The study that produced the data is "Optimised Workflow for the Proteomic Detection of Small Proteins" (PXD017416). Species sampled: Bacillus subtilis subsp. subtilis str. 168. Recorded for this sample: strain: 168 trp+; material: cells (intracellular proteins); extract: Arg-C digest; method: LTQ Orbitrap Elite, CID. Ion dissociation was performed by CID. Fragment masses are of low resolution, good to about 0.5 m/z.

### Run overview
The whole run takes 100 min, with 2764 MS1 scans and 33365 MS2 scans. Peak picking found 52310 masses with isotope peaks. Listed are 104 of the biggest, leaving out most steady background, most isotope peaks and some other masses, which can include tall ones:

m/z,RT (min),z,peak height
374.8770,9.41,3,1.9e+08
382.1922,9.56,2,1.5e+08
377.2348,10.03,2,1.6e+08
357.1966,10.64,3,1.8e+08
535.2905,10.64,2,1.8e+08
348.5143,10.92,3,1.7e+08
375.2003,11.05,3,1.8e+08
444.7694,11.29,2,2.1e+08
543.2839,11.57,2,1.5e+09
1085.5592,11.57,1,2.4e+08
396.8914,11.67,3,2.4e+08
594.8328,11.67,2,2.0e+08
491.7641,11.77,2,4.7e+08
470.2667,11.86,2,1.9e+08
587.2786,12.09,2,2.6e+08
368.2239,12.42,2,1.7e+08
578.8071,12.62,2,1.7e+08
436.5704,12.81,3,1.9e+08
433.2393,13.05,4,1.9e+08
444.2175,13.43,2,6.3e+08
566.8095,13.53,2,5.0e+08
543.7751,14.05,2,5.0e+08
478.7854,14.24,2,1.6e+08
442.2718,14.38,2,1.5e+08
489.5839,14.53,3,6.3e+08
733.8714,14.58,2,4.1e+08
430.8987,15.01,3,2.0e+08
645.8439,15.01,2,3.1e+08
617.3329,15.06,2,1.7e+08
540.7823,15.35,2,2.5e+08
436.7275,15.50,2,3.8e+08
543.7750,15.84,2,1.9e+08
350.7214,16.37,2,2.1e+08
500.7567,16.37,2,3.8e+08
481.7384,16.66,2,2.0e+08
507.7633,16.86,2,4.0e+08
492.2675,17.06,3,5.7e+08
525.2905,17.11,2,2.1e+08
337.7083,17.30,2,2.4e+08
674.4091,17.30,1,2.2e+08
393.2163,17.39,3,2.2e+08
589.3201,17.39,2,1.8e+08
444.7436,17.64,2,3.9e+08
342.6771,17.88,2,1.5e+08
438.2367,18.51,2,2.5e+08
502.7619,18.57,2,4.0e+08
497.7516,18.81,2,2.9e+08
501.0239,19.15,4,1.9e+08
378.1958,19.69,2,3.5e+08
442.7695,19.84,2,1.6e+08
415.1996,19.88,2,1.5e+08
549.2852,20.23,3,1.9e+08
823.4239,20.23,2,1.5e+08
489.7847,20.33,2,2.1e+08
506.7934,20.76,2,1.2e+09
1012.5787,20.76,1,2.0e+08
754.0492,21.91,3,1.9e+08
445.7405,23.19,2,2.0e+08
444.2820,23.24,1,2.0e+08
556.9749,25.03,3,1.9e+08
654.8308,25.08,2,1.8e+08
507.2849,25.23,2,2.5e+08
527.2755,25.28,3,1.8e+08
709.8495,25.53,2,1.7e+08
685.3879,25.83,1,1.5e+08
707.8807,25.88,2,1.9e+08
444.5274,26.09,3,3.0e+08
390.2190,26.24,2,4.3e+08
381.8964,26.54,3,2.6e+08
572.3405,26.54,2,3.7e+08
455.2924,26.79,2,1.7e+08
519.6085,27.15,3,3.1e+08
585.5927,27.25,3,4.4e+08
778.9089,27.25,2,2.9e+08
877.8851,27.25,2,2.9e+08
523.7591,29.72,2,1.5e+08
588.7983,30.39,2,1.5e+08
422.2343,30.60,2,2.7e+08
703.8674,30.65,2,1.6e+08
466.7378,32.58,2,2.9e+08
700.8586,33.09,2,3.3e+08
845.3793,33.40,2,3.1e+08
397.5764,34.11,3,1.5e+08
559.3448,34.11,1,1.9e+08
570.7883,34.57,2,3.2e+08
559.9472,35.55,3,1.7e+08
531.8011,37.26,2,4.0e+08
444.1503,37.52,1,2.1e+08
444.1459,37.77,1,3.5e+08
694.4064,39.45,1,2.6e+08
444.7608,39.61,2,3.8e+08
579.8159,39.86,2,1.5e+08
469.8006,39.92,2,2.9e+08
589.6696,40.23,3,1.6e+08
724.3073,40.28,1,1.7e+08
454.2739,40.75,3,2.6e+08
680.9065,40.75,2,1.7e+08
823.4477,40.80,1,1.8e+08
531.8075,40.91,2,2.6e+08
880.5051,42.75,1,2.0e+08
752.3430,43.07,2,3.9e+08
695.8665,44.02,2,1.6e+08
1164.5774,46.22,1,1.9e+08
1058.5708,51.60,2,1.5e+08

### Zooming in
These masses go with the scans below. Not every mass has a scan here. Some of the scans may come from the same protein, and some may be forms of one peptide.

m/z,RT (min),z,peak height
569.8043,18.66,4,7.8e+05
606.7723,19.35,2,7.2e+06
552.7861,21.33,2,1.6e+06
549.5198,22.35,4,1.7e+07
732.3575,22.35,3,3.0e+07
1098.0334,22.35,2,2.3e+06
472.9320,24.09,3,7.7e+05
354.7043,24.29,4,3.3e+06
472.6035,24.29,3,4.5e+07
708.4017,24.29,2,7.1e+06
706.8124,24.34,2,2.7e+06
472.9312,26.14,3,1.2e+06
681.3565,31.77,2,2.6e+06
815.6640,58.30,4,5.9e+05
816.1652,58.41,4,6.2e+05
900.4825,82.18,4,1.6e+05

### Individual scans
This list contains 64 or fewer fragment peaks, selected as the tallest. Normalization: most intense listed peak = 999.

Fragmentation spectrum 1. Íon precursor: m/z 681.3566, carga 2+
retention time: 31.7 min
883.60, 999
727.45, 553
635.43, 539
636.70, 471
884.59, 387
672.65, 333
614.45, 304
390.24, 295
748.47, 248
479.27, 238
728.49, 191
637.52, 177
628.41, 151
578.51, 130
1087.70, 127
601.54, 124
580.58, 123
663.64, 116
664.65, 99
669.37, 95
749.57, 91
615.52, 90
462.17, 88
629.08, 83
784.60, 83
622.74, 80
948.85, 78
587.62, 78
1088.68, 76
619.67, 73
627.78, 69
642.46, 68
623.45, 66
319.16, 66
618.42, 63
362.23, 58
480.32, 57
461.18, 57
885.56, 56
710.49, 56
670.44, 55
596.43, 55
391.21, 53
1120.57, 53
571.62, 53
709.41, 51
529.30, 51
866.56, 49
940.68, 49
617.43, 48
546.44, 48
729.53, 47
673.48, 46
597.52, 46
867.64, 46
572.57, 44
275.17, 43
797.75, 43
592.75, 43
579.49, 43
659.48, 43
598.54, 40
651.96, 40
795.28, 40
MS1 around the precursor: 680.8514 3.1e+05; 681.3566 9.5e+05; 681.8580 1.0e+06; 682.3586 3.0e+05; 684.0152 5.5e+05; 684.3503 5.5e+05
Labelled peaks:
- 275.17: y3
- 479.27: y5
- 480.32: y5+i
- 578.51: y6
- 579.49: y6+i
- 596.43: b5-H2O
- 601.54: b11^2
- 614.45: b5
- 615.52: b5+i
- 617.43: y7-H2O
- 618.42: y7-NH3
- 635.43: y7
- 672.65: precursor-H2O^2
- 709.41: b6-H2O
- 710.49: b6-NH3
- 727.45: b6
- 728.49: b6+i
- 748.47: y8
- 749.57: y8+i
- 784.60: b7
- 866.56: b8-NH3
- 883.60: b8
- 884.59: b8+i
- 940.68: b9
- 1087.70: b10
- 1088.68: b10+i
- 1120.57: y11
Call: LKNEEIGVGFNAA
Probability correct: 99%
Protein: Chaperonin GroEL (groEL, P28598)

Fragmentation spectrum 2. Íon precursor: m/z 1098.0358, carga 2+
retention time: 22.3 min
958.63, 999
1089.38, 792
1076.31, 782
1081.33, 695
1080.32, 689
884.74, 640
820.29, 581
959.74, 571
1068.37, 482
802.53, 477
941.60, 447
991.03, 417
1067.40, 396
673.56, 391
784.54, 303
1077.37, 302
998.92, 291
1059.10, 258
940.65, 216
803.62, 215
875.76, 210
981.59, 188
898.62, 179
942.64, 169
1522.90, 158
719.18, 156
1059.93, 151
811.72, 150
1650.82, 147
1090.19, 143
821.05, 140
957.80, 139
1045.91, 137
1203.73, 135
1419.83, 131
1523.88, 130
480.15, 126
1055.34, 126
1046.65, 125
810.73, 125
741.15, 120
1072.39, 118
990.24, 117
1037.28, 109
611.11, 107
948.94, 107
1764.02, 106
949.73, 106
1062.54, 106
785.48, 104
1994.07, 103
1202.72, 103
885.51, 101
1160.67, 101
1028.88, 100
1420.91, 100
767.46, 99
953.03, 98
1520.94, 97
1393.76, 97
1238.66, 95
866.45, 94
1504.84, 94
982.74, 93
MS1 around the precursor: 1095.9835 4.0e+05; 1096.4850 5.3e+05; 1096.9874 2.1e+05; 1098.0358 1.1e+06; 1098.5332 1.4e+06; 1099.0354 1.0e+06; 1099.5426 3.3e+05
Labelled peaks:
- 611.11: y9^2
- 673.56: y5
- 719.18: y11^2
- 784.54: y6-H2O
- 785.48: y6-H2O+i
- 802.53: y6
- 803.62: y6+i
- 820.29: y13^2
- 875.76: y14-H2O^2
- 884.74: y14^2
- 941.60: y7-NH3
- 942.64: y7-NH3+i
- 958.63: y7
- 959.74: y7+i
- 998.92: y16^2
- 1062.54: y17^2
- 1089.38: precursor-H2O^2
- 1202.72: y9-H2O
- 1203.73: y9-NH3
- 1393.76: b12
- 1419.83: y11-NH3
- 1420.91: y11-NH3+i
- 1504.84: b13-H2O
- 1522.90: b13
- 1523.88: b13+i
- 1650.82: b14
- 1764.02: b15
Call: AQVEETTSEFDREKLQER
Probability correct: 99%
Protein: Chaperonin GroEL (groEL, P28598)

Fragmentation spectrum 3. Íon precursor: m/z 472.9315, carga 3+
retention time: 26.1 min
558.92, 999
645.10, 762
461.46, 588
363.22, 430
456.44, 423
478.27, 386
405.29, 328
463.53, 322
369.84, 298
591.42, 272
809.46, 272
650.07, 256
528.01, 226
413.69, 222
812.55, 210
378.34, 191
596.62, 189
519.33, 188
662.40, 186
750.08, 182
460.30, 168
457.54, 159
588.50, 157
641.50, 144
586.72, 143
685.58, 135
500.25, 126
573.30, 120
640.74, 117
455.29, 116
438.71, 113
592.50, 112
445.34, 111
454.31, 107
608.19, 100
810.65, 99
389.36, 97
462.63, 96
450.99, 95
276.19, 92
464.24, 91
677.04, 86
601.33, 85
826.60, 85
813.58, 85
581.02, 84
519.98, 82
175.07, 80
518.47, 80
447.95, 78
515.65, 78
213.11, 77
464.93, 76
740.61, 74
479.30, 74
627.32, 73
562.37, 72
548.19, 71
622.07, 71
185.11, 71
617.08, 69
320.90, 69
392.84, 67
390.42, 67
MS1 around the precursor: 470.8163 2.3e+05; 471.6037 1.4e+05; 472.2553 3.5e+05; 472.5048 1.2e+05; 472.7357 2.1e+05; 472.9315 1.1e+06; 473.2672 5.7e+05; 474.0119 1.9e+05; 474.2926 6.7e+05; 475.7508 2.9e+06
Labelled peaks:
- 175.07: y1
- 276.19: y2
- 320.90: b5^2
- 363.22: y3
- 378.34: b6^2
- 389.36: y7^2
- 392.84: y10^3
- 413.69: b7^2
- 460.30: y4-H2O
- 461.46: b8-H2O^2
- 478.27: y4
- 479.30: y4+i
- 528.01: b9^2
- 562.37: b10-H2O^2
- 573.30: y5-H2O
- 588.50: y10^2
- 591.42: y5
- 592.50: y5+i
- 622.07: b11^2
- 645.10: y11^2
- 662.40: y6
- 826.60: b7
Call: KLRIEDALN[Deamidated]STR
Probability correct: 99%
Protein: Chaperonin GroEL (groEL, P28598)

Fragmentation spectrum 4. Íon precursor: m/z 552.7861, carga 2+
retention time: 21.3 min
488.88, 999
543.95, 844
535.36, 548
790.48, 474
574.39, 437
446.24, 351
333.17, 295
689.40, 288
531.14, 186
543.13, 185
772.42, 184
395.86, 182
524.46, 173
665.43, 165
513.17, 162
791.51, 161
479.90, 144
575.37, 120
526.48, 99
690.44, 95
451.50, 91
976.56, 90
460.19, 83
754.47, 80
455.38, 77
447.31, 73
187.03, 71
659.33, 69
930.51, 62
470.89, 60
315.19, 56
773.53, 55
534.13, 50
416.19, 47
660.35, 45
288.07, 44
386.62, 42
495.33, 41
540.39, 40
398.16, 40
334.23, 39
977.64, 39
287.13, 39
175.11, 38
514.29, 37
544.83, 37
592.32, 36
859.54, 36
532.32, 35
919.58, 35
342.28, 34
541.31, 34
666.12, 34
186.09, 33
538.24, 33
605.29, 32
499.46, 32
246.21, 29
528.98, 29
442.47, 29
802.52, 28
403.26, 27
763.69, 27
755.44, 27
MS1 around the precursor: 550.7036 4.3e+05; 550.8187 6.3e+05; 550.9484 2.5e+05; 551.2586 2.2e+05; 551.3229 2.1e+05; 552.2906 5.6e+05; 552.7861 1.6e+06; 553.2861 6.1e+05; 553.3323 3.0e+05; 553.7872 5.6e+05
Labelled peaks:
- 175.11: y1
- 186.09: b3
- 246.21: y2
- 287.13: a4
- 333.17: y3
- 395.86: y7^2
- 398.16: b5-H2O
- 416.19: b5
- 446.24: y4
- 447.31: y4+i
- 451.50: y8-H2O^2
- 460.19: y8^2
- 479.90: y9-H2O^2
- 488.88: y9^2
- 513.17: b6-H2O
- 514.29: b6-H2O+i
- 524.46: y10^2
- 531.14: b6
- 532.32: b6+i
- 543.95: precursor-H2O^2
- 574.39: y5
- 575.37: y5+i
- 659.33: b7
- 689.40: y6
- 690.44: y6+i
- 754.47: b8-H2O
- 772.42: b8
- 773.53: b8+i
- 790.48: y7
- 791.51: y7+i
- 859.54: b9
- 919.58: y8
- 930.51: b10
- 976.56: y9
- 977.64: y9+i
Call: GAGETDKISAR
Probability correct: 99%
Protein: Chaperonin GroEL (groEL, P28598)

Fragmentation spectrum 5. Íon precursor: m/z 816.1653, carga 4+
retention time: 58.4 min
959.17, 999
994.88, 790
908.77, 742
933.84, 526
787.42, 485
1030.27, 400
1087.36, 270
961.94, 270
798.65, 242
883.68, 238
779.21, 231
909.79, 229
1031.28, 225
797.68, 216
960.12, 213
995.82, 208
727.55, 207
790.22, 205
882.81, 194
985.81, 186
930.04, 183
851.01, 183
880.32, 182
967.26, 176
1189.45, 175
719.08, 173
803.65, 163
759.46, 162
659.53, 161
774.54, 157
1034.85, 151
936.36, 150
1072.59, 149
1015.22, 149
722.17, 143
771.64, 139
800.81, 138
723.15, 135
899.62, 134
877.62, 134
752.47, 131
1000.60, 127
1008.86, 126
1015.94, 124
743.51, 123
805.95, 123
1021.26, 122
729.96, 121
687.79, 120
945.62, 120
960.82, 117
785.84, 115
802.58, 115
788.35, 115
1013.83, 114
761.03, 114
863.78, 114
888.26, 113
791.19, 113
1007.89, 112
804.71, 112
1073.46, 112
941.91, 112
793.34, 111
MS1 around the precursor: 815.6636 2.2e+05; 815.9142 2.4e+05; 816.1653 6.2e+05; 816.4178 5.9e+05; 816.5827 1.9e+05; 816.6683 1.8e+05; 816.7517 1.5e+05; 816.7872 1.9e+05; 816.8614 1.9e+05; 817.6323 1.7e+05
Labelled peaks:
- 727.55: b6
- 883.68: b8
- 908.77: y16^2 or b17^2
- 994.88: y18^2
Call: LKNEEIGVGFNAATGEWVN[Deamidated]MIEKGIVDPTK via the M+1 peak
Probability correct: 25%
Alternative assignments: LKNEEIGVGFN[Deamidated]AATGEWVNMIEKGIVDPTK via the M+1 peak (20%); LKN[Deamidated]EEIGVGFNAATGEWVNMIEKGIVDPTK via the M+1 peak (10%); LKNEEIGVGFNAATGEWVNMIEKGIVDPTK via the M+2 peak (5%)
The extra dalton could be deamidation or an isotope peak.
Protein: Chaperonin GroEL (groEL, P28598), if the peptide is right

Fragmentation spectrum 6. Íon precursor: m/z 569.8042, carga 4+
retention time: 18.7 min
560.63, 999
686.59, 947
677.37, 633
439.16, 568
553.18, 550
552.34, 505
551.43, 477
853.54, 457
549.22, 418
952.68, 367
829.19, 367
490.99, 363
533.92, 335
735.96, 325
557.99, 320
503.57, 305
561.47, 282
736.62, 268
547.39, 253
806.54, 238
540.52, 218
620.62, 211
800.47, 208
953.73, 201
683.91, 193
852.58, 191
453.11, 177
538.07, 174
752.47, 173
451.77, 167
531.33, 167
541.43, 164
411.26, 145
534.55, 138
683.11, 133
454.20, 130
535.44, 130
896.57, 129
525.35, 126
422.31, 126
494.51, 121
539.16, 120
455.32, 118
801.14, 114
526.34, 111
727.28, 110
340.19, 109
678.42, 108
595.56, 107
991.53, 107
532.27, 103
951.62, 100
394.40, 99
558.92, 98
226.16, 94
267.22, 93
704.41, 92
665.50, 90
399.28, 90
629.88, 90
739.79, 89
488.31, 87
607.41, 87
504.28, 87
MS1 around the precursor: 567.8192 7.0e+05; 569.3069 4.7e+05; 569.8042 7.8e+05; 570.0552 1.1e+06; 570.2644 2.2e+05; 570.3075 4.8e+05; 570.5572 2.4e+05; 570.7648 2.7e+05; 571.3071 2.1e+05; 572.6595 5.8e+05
Labelled peaks:
- 531.33: y5-H2O or y15^3
- 549.22: y5
- 553.18: b16^3
- 560.63: y11^2
- 629.88: b12^2
- 677.37: y7
- 678.42: y7+i
- 686.59: b13^2
- 735.96: b14^2 or y21^3
- 800.47: b15^2
- 806.54: y8
- 829.19: b16^2
- 896.57: y17^2
Call: ASKVVVTKENTTIVEGAGETDK
Probability correct: 90%
Protein: Chaperonin GroEL (groEL, P28598)

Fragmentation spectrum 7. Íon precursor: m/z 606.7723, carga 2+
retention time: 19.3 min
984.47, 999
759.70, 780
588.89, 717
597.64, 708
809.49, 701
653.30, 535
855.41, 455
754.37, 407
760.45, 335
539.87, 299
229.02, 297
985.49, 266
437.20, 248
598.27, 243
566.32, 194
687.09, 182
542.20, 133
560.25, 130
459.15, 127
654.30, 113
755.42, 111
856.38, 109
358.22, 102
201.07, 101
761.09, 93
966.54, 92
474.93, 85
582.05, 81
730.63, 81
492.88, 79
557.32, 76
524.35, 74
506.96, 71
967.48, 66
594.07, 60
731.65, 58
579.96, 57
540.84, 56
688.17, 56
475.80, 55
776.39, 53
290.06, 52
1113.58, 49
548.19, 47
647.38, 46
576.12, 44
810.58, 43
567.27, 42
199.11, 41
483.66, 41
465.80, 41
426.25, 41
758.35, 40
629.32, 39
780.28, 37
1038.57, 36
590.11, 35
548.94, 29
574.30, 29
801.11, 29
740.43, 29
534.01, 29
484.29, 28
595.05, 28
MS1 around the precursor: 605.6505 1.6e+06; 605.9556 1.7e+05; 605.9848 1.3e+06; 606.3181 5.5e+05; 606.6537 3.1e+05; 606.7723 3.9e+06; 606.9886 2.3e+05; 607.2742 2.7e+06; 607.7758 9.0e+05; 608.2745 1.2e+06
Labelled peaks:
- 201.07: a2
- 229.02: b2
- 290.06: y2
- 358.22: b3
- 437.20: y3
- 459.15: b4
- 492.88: y8^2
- 542.20: b5-H2O
- 557.32: y9^2
- 560.25: b5
- 566.32: y4
- 567.27: y4+i
- 597.64: precursor-H2O^2
- 629.32: b6-H2O
- 647.38: b6
- 653.30: y5
- 654.30: y5+i
- 754.37: y6
- 755.42: y6+i
- 758.35: b7-H2O
- 776.39: b7
- 855.41: y7
- 856.38: y7+i
- 984.47: y8
- 985.49: y8+i
- 1038.57: b9
- 1113.58: y9
Call: VEETTSEFDR
Probability correct: 99%
Protein: Chaperonin GroEL (groEL, P28598)

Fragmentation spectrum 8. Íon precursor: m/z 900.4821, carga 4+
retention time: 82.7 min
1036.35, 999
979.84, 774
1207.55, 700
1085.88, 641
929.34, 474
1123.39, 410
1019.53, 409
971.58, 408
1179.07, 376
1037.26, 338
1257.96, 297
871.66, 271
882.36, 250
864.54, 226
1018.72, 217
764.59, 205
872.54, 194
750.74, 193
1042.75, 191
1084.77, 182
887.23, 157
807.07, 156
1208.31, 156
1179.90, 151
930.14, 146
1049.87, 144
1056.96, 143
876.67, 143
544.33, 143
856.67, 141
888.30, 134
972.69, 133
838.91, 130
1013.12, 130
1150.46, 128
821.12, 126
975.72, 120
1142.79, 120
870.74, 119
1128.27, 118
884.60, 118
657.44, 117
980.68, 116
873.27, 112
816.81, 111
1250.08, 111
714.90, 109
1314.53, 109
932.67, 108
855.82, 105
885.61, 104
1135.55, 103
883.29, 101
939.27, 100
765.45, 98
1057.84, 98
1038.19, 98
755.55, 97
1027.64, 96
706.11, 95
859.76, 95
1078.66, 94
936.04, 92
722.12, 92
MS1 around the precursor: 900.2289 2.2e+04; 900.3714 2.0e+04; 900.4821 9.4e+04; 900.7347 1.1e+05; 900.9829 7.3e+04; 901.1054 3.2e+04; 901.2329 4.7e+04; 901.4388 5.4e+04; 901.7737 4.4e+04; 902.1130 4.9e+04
Labelled peaks:
- 544.33: y5
- 657.44: y6
- 714.90: b14^2
- 764.59: b15^2
- 821.12: b16^2
- 871.66: b17^2
- 929.34: y17^2
- 936.04: b18^2
- 971.58: b9
- 972.69: b9+i
- 979.84: y18^2
- 1019.53: b29^3
- 1036.35: y19^2
- 1078.66: b21^2
- 1085.88: b31^3 or y20^2
- 1123.39: b32^3
- 1179.07: y22^2
- 1207.55: y23^2
Call: KAMLEDIAVLTGGEVITEDLGLDLKSTQ[Deamidated]IAQLGR
Probability correct: 55%
Alternative assignments: KAMLEDIAVLTGGEVITEDLGLDLKSTQIAQLGR via the M+1 peak (35%)
The extra dalton could be deamidation or an isotope peak.
Protein: Chaperonin GroEL (groEL, P28598)

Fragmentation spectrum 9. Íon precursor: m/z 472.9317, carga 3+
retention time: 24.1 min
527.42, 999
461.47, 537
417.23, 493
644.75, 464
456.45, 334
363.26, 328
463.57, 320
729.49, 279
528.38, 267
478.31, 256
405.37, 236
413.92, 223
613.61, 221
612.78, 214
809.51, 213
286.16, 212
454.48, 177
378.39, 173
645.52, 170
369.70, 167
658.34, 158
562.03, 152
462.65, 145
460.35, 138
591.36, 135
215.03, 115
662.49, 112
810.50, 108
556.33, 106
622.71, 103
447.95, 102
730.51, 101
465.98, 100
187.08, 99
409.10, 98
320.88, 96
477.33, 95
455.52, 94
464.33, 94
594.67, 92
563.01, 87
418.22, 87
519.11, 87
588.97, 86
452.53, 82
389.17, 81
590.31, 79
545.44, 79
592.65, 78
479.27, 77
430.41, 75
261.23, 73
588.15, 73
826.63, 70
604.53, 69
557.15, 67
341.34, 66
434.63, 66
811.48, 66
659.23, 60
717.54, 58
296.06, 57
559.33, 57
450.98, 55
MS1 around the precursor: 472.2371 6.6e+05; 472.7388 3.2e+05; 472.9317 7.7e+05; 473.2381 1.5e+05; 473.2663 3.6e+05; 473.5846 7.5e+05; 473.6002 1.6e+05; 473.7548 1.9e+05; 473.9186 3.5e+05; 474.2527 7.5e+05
Same precursor as scan 3, but 2 min earlier. The peaks in common include scan 3's b7, b7^2, y3, y4, y5, y6, y7^2 and y11^2.
Labelled peaks:
- 320.88: b5^2
- 363.26: y3
- 378.39: b6^2
- 389.17: y7^2
- 413.92: b7^2
- 430.41: y11^3
- 460.35: y4-H2O
- 461.47: b8-H2O^2
- 478.31: y4
- 479.27: y4+i
- 591.36: y5
- 644.75: y11^2
- 662.49: y6
- 826.63: b7
Call: KLRIEDALN[Deamidated]STR
Probability correct: 95%
Protein: Chaperonin GroEL (groEL, P28598)

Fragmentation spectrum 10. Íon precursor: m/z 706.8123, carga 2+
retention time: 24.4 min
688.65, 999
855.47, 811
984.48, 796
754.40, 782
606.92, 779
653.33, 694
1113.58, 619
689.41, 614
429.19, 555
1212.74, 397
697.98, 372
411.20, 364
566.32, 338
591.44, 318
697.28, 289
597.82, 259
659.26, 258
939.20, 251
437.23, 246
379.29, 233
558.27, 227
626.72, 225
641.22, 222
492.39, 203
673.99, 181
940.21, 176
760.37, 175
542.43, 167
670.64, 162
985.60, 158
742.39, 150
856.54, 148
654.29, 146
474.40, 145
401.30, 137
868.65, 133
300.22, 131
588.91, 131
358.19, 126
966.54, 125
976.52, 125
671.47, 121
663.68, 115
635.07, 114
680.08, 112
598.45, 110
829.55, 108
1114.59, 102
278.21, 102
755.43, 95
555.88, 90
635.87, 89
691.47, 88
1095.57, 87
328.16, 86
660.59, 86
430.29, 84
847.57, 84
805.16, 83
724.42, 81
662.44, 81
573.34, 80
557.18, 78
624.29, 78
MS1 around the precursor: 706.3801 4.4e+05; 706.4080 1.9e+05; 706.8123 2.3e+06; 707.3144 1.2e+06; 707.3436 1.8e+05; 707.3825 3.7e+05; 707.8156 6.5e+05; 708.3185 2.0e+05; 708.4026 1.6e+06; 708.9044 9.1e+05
Against scan 7, this peptide measures about 200.08 Da heavier. Recurring here: that scan's y3, y4, y5, y6, y7, y8, y9 and y9^2. Moved by the same mass: scan 7's b2 to 429.19 (b4 here), b3 to 558.27 (b5 here), b4 to 659.26 (b6 here), b5 to 760.37 (b7 here), b7 to 976.52 (b9 here).
Labelled peaks:
- 300.22: b3
- 401.30: a4
- 411.20: b4-H2O
- 429.19: b4
- 430.29: b4+i
- 437.23: y3
- 557.18: y9^2
- 558.27: b5
- 566.32: y4
- 606.92: y10^2
- 653.33: y5
- 654.29: y5+i
- 659.26: b6
- 697.98: precursor-H2O^2
- 742.39: b7-H2O
- 754.40: y6
- 755.43: y6+i
- 760.37: b7
- 855.47: y7
- 856.54: y7+i
- 976.52: b9
- 984.48: y8
- 985.60: y8+i
- 1095.57: a10 or y9-H2O
- 1113.58: y9
- 1114.59: y9+i
- 1212.74: y10
Call: AQ[Deamidated]VEETTSEFDR
Probability correct: 95%
Protein: Chaperonin GroEL (groEL, P28598)

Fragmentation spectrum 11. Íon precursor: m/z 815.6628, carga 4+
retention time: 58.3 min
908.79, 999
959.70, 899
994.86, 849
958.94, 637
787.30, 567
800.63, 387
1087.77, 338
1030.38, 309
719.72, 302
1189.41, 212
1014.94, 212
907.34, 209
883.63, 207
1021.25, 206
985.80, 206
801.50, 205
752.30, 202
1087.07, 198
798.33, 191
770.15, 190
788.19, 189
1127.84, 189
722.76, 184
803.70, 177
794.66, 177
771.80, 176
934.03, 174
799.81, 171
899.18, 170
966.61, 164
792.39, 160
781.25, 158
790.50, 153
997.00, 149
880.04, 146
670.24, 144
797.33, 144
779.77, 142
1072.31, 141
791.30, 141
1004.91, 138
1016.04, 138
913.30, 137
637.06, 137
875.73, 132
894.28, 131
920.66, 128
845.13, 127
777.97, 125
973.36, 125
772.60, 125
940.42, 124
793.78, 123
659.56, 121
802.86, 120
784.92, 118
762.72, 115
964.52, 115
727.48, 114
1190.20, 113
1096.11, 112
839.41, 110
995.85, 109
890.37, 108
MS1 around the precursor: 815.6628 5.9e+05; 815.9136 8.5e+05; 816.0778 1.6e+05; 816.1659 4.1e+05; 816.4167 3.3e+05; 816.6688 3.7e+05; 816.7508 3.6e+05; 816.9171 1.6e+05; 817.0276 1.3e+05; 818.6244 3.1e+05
Compared with scan 1, the neutral mass is about 1897.92 Da heavier. Recurring here: that scan's b6, b8 and b9.
Labelled peaks:
- 637.06: b12^2
- 727.48: b6
- 880.04: y15^2
- 883.63: b8
- 908.79: y16^2 or b17^2
- 940.42: b9
- 958.94: y17^2 or b18^2
- 994.86: y18^2
- 1030.38: y19^2
- 1087.07: y20^2
- 1189.41: y22^2
Call: LKNEEIGVGFNAATGEWVNMIEKGIVDPTK
Probability correct: 90%
Protein: Chaperonin GroEL (groEL, P28598)

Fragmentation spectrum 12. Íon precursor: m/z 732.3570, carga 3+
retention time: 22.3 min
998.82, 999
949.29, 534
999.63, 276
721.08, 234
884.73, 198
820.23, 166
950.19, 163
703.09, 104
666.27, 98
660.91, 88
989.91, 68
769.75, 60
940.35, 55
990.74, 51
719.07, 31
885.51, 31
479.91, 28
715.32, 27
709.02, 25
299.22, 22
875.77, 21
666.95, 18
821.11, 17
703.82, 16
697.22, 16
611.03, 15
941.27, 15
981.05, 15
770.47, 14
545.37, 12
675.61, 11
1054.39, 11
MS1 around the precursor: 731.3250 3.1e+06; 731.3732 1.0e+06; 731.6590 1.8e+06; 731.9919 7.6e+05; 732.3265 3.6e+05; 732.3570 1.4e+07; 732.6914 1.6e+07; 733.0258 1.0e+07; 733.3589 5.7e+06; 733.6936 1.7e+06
Same neutral mass as scan 2, in a different charge state and at about the same time. Recurring here: that scan's y11^2, y13^2, y14^2 and y16^2.
Labelled peaks:
- 299.22: b3
- 666.27: y16^3 or y10-H2O^2
- 703.09: y17-H2O^3 or y17-NH3^3
- 709.02: y17^3
- 719.07: y11^2
- 769.75: y12^2
- 820.23: y13^2
- 884.73: y14^2
- 949.29: y15^2
- 998.82: y16^2
Call: AQVEETTSEFDREKLQER
Probability correct: 99%
Protein: Chaperonin GroEL (groEL, P28598)

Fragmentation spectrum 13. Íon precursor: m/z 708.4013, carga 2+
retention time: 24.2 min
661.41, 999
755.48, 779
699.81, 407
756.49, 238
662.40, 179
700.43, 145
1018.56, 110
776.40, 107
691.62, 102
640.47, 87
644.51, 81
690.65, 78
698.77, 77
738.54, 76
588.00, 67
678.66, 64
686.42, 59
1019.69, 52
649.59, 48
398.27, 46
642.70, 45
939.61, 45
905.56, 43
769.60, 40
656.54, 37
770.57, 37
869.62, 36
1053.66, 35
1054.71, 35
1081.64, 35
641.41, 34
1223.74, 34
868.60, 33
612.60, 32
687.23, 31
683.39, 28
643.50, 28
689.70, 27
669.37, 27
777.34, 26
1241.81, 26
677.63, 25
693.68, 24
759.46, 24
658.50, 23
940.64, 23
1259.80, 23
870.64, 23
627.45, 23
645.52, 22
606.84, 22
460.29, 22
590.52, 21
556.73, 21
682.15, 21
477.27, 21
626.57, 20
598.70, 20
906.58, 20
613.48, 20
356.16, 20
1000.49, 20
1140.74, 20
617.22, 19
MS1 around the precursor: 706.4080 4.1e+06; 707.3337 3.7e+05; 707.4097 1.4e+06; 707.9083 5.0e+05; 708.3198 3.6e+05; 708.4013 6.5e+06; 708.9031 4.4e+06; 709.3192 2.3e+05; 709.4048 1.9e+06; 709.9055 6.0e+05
Labelled peaks:
- 398.27: b3
- 460.29: y4-NH3
- 477.27: y4
- 640.47: b5
- 641.41: b5+i
- 644.51: y11^2
- 661.41: y6
- 662.40: y6+i
- 699.81: precursor-H2O^2
- 738.54: b6-NH3
- 755.48: b6
- 756.49: b6+i
- 759.46: y7-NH3
- 776.40: y7
- 777.34: y7+i
- 905.56: y8
- 906.58: y8+i
- 939.61: b8
- 940.64: b8+i
- 1000.49: y9-H2O
- 1018.56: y9
- 1019.69: y9+i
- 1053.66: b9
- 1140.74: b10
- 1223.74: b11-H2O
- 1241.81: b11
Call: KLRIEDALNSTR
Probability correct: 99%
Protein: Chaperonin GroEL (groEL, P28598)

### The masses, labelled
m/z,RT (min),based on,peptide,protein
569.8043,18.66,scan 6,ASKVVVTKENTTIVEGAGETDK,groEL
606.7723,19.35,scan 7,VEETTSEFDR,groEL
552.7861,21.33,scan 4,GAGETDKISAR,groEL
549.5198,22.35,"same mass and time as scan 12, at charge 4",AQVEETTSEFDREKLQER,groEL
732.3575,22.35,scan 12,AQVEETTSEFDREKLQER,groEL
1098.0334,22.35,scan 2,AQVEETTSEFDREKLQER,groEL
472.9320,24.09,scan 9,KLRIEDALN[Deamidated]STR,groEL
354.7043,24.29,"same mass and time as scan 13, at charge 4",KLRIEDALNSTR,groEL
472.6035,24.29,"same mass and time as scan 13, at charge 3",KLRIEDALNSTR,groEL
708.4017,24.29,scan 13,KLRIEDALNSTR,groEL
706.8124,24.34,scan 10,AQ[Deamidated]VEETTSEFDR,groEL
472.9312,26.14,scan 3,KLRIEDALN[Deamidated]STR,groEL
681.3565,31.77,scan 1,LKNEEIGVGFNAA,groEL
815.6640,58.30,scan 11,LKNEEIGVGFNAATGEWVNMIEKGIVDPTK,groEL
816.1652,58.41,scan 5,LKNEEIGVGFNAATGEWVN[Deamidated]MIEKGIVDPTK via the M+1 peak (only a guess),"groEL, if the peptide is right"
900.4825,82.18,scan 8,KAMLEDIAVLTGGEVITEDLGLDLKSTQ[Deamidated]IAQLGR (uncertain),groEL

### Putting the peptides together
- Scans 1, 2, 3, 4, 6, 7, 8, 9, 10, 11, 12 and 13: 9 peptides of Chaperonin GroEL (groEL, P28598). These scans cover residues 284-343, 349-366, 391-402 and 466-495 of its 544 residues. Scan 5 may belong here too.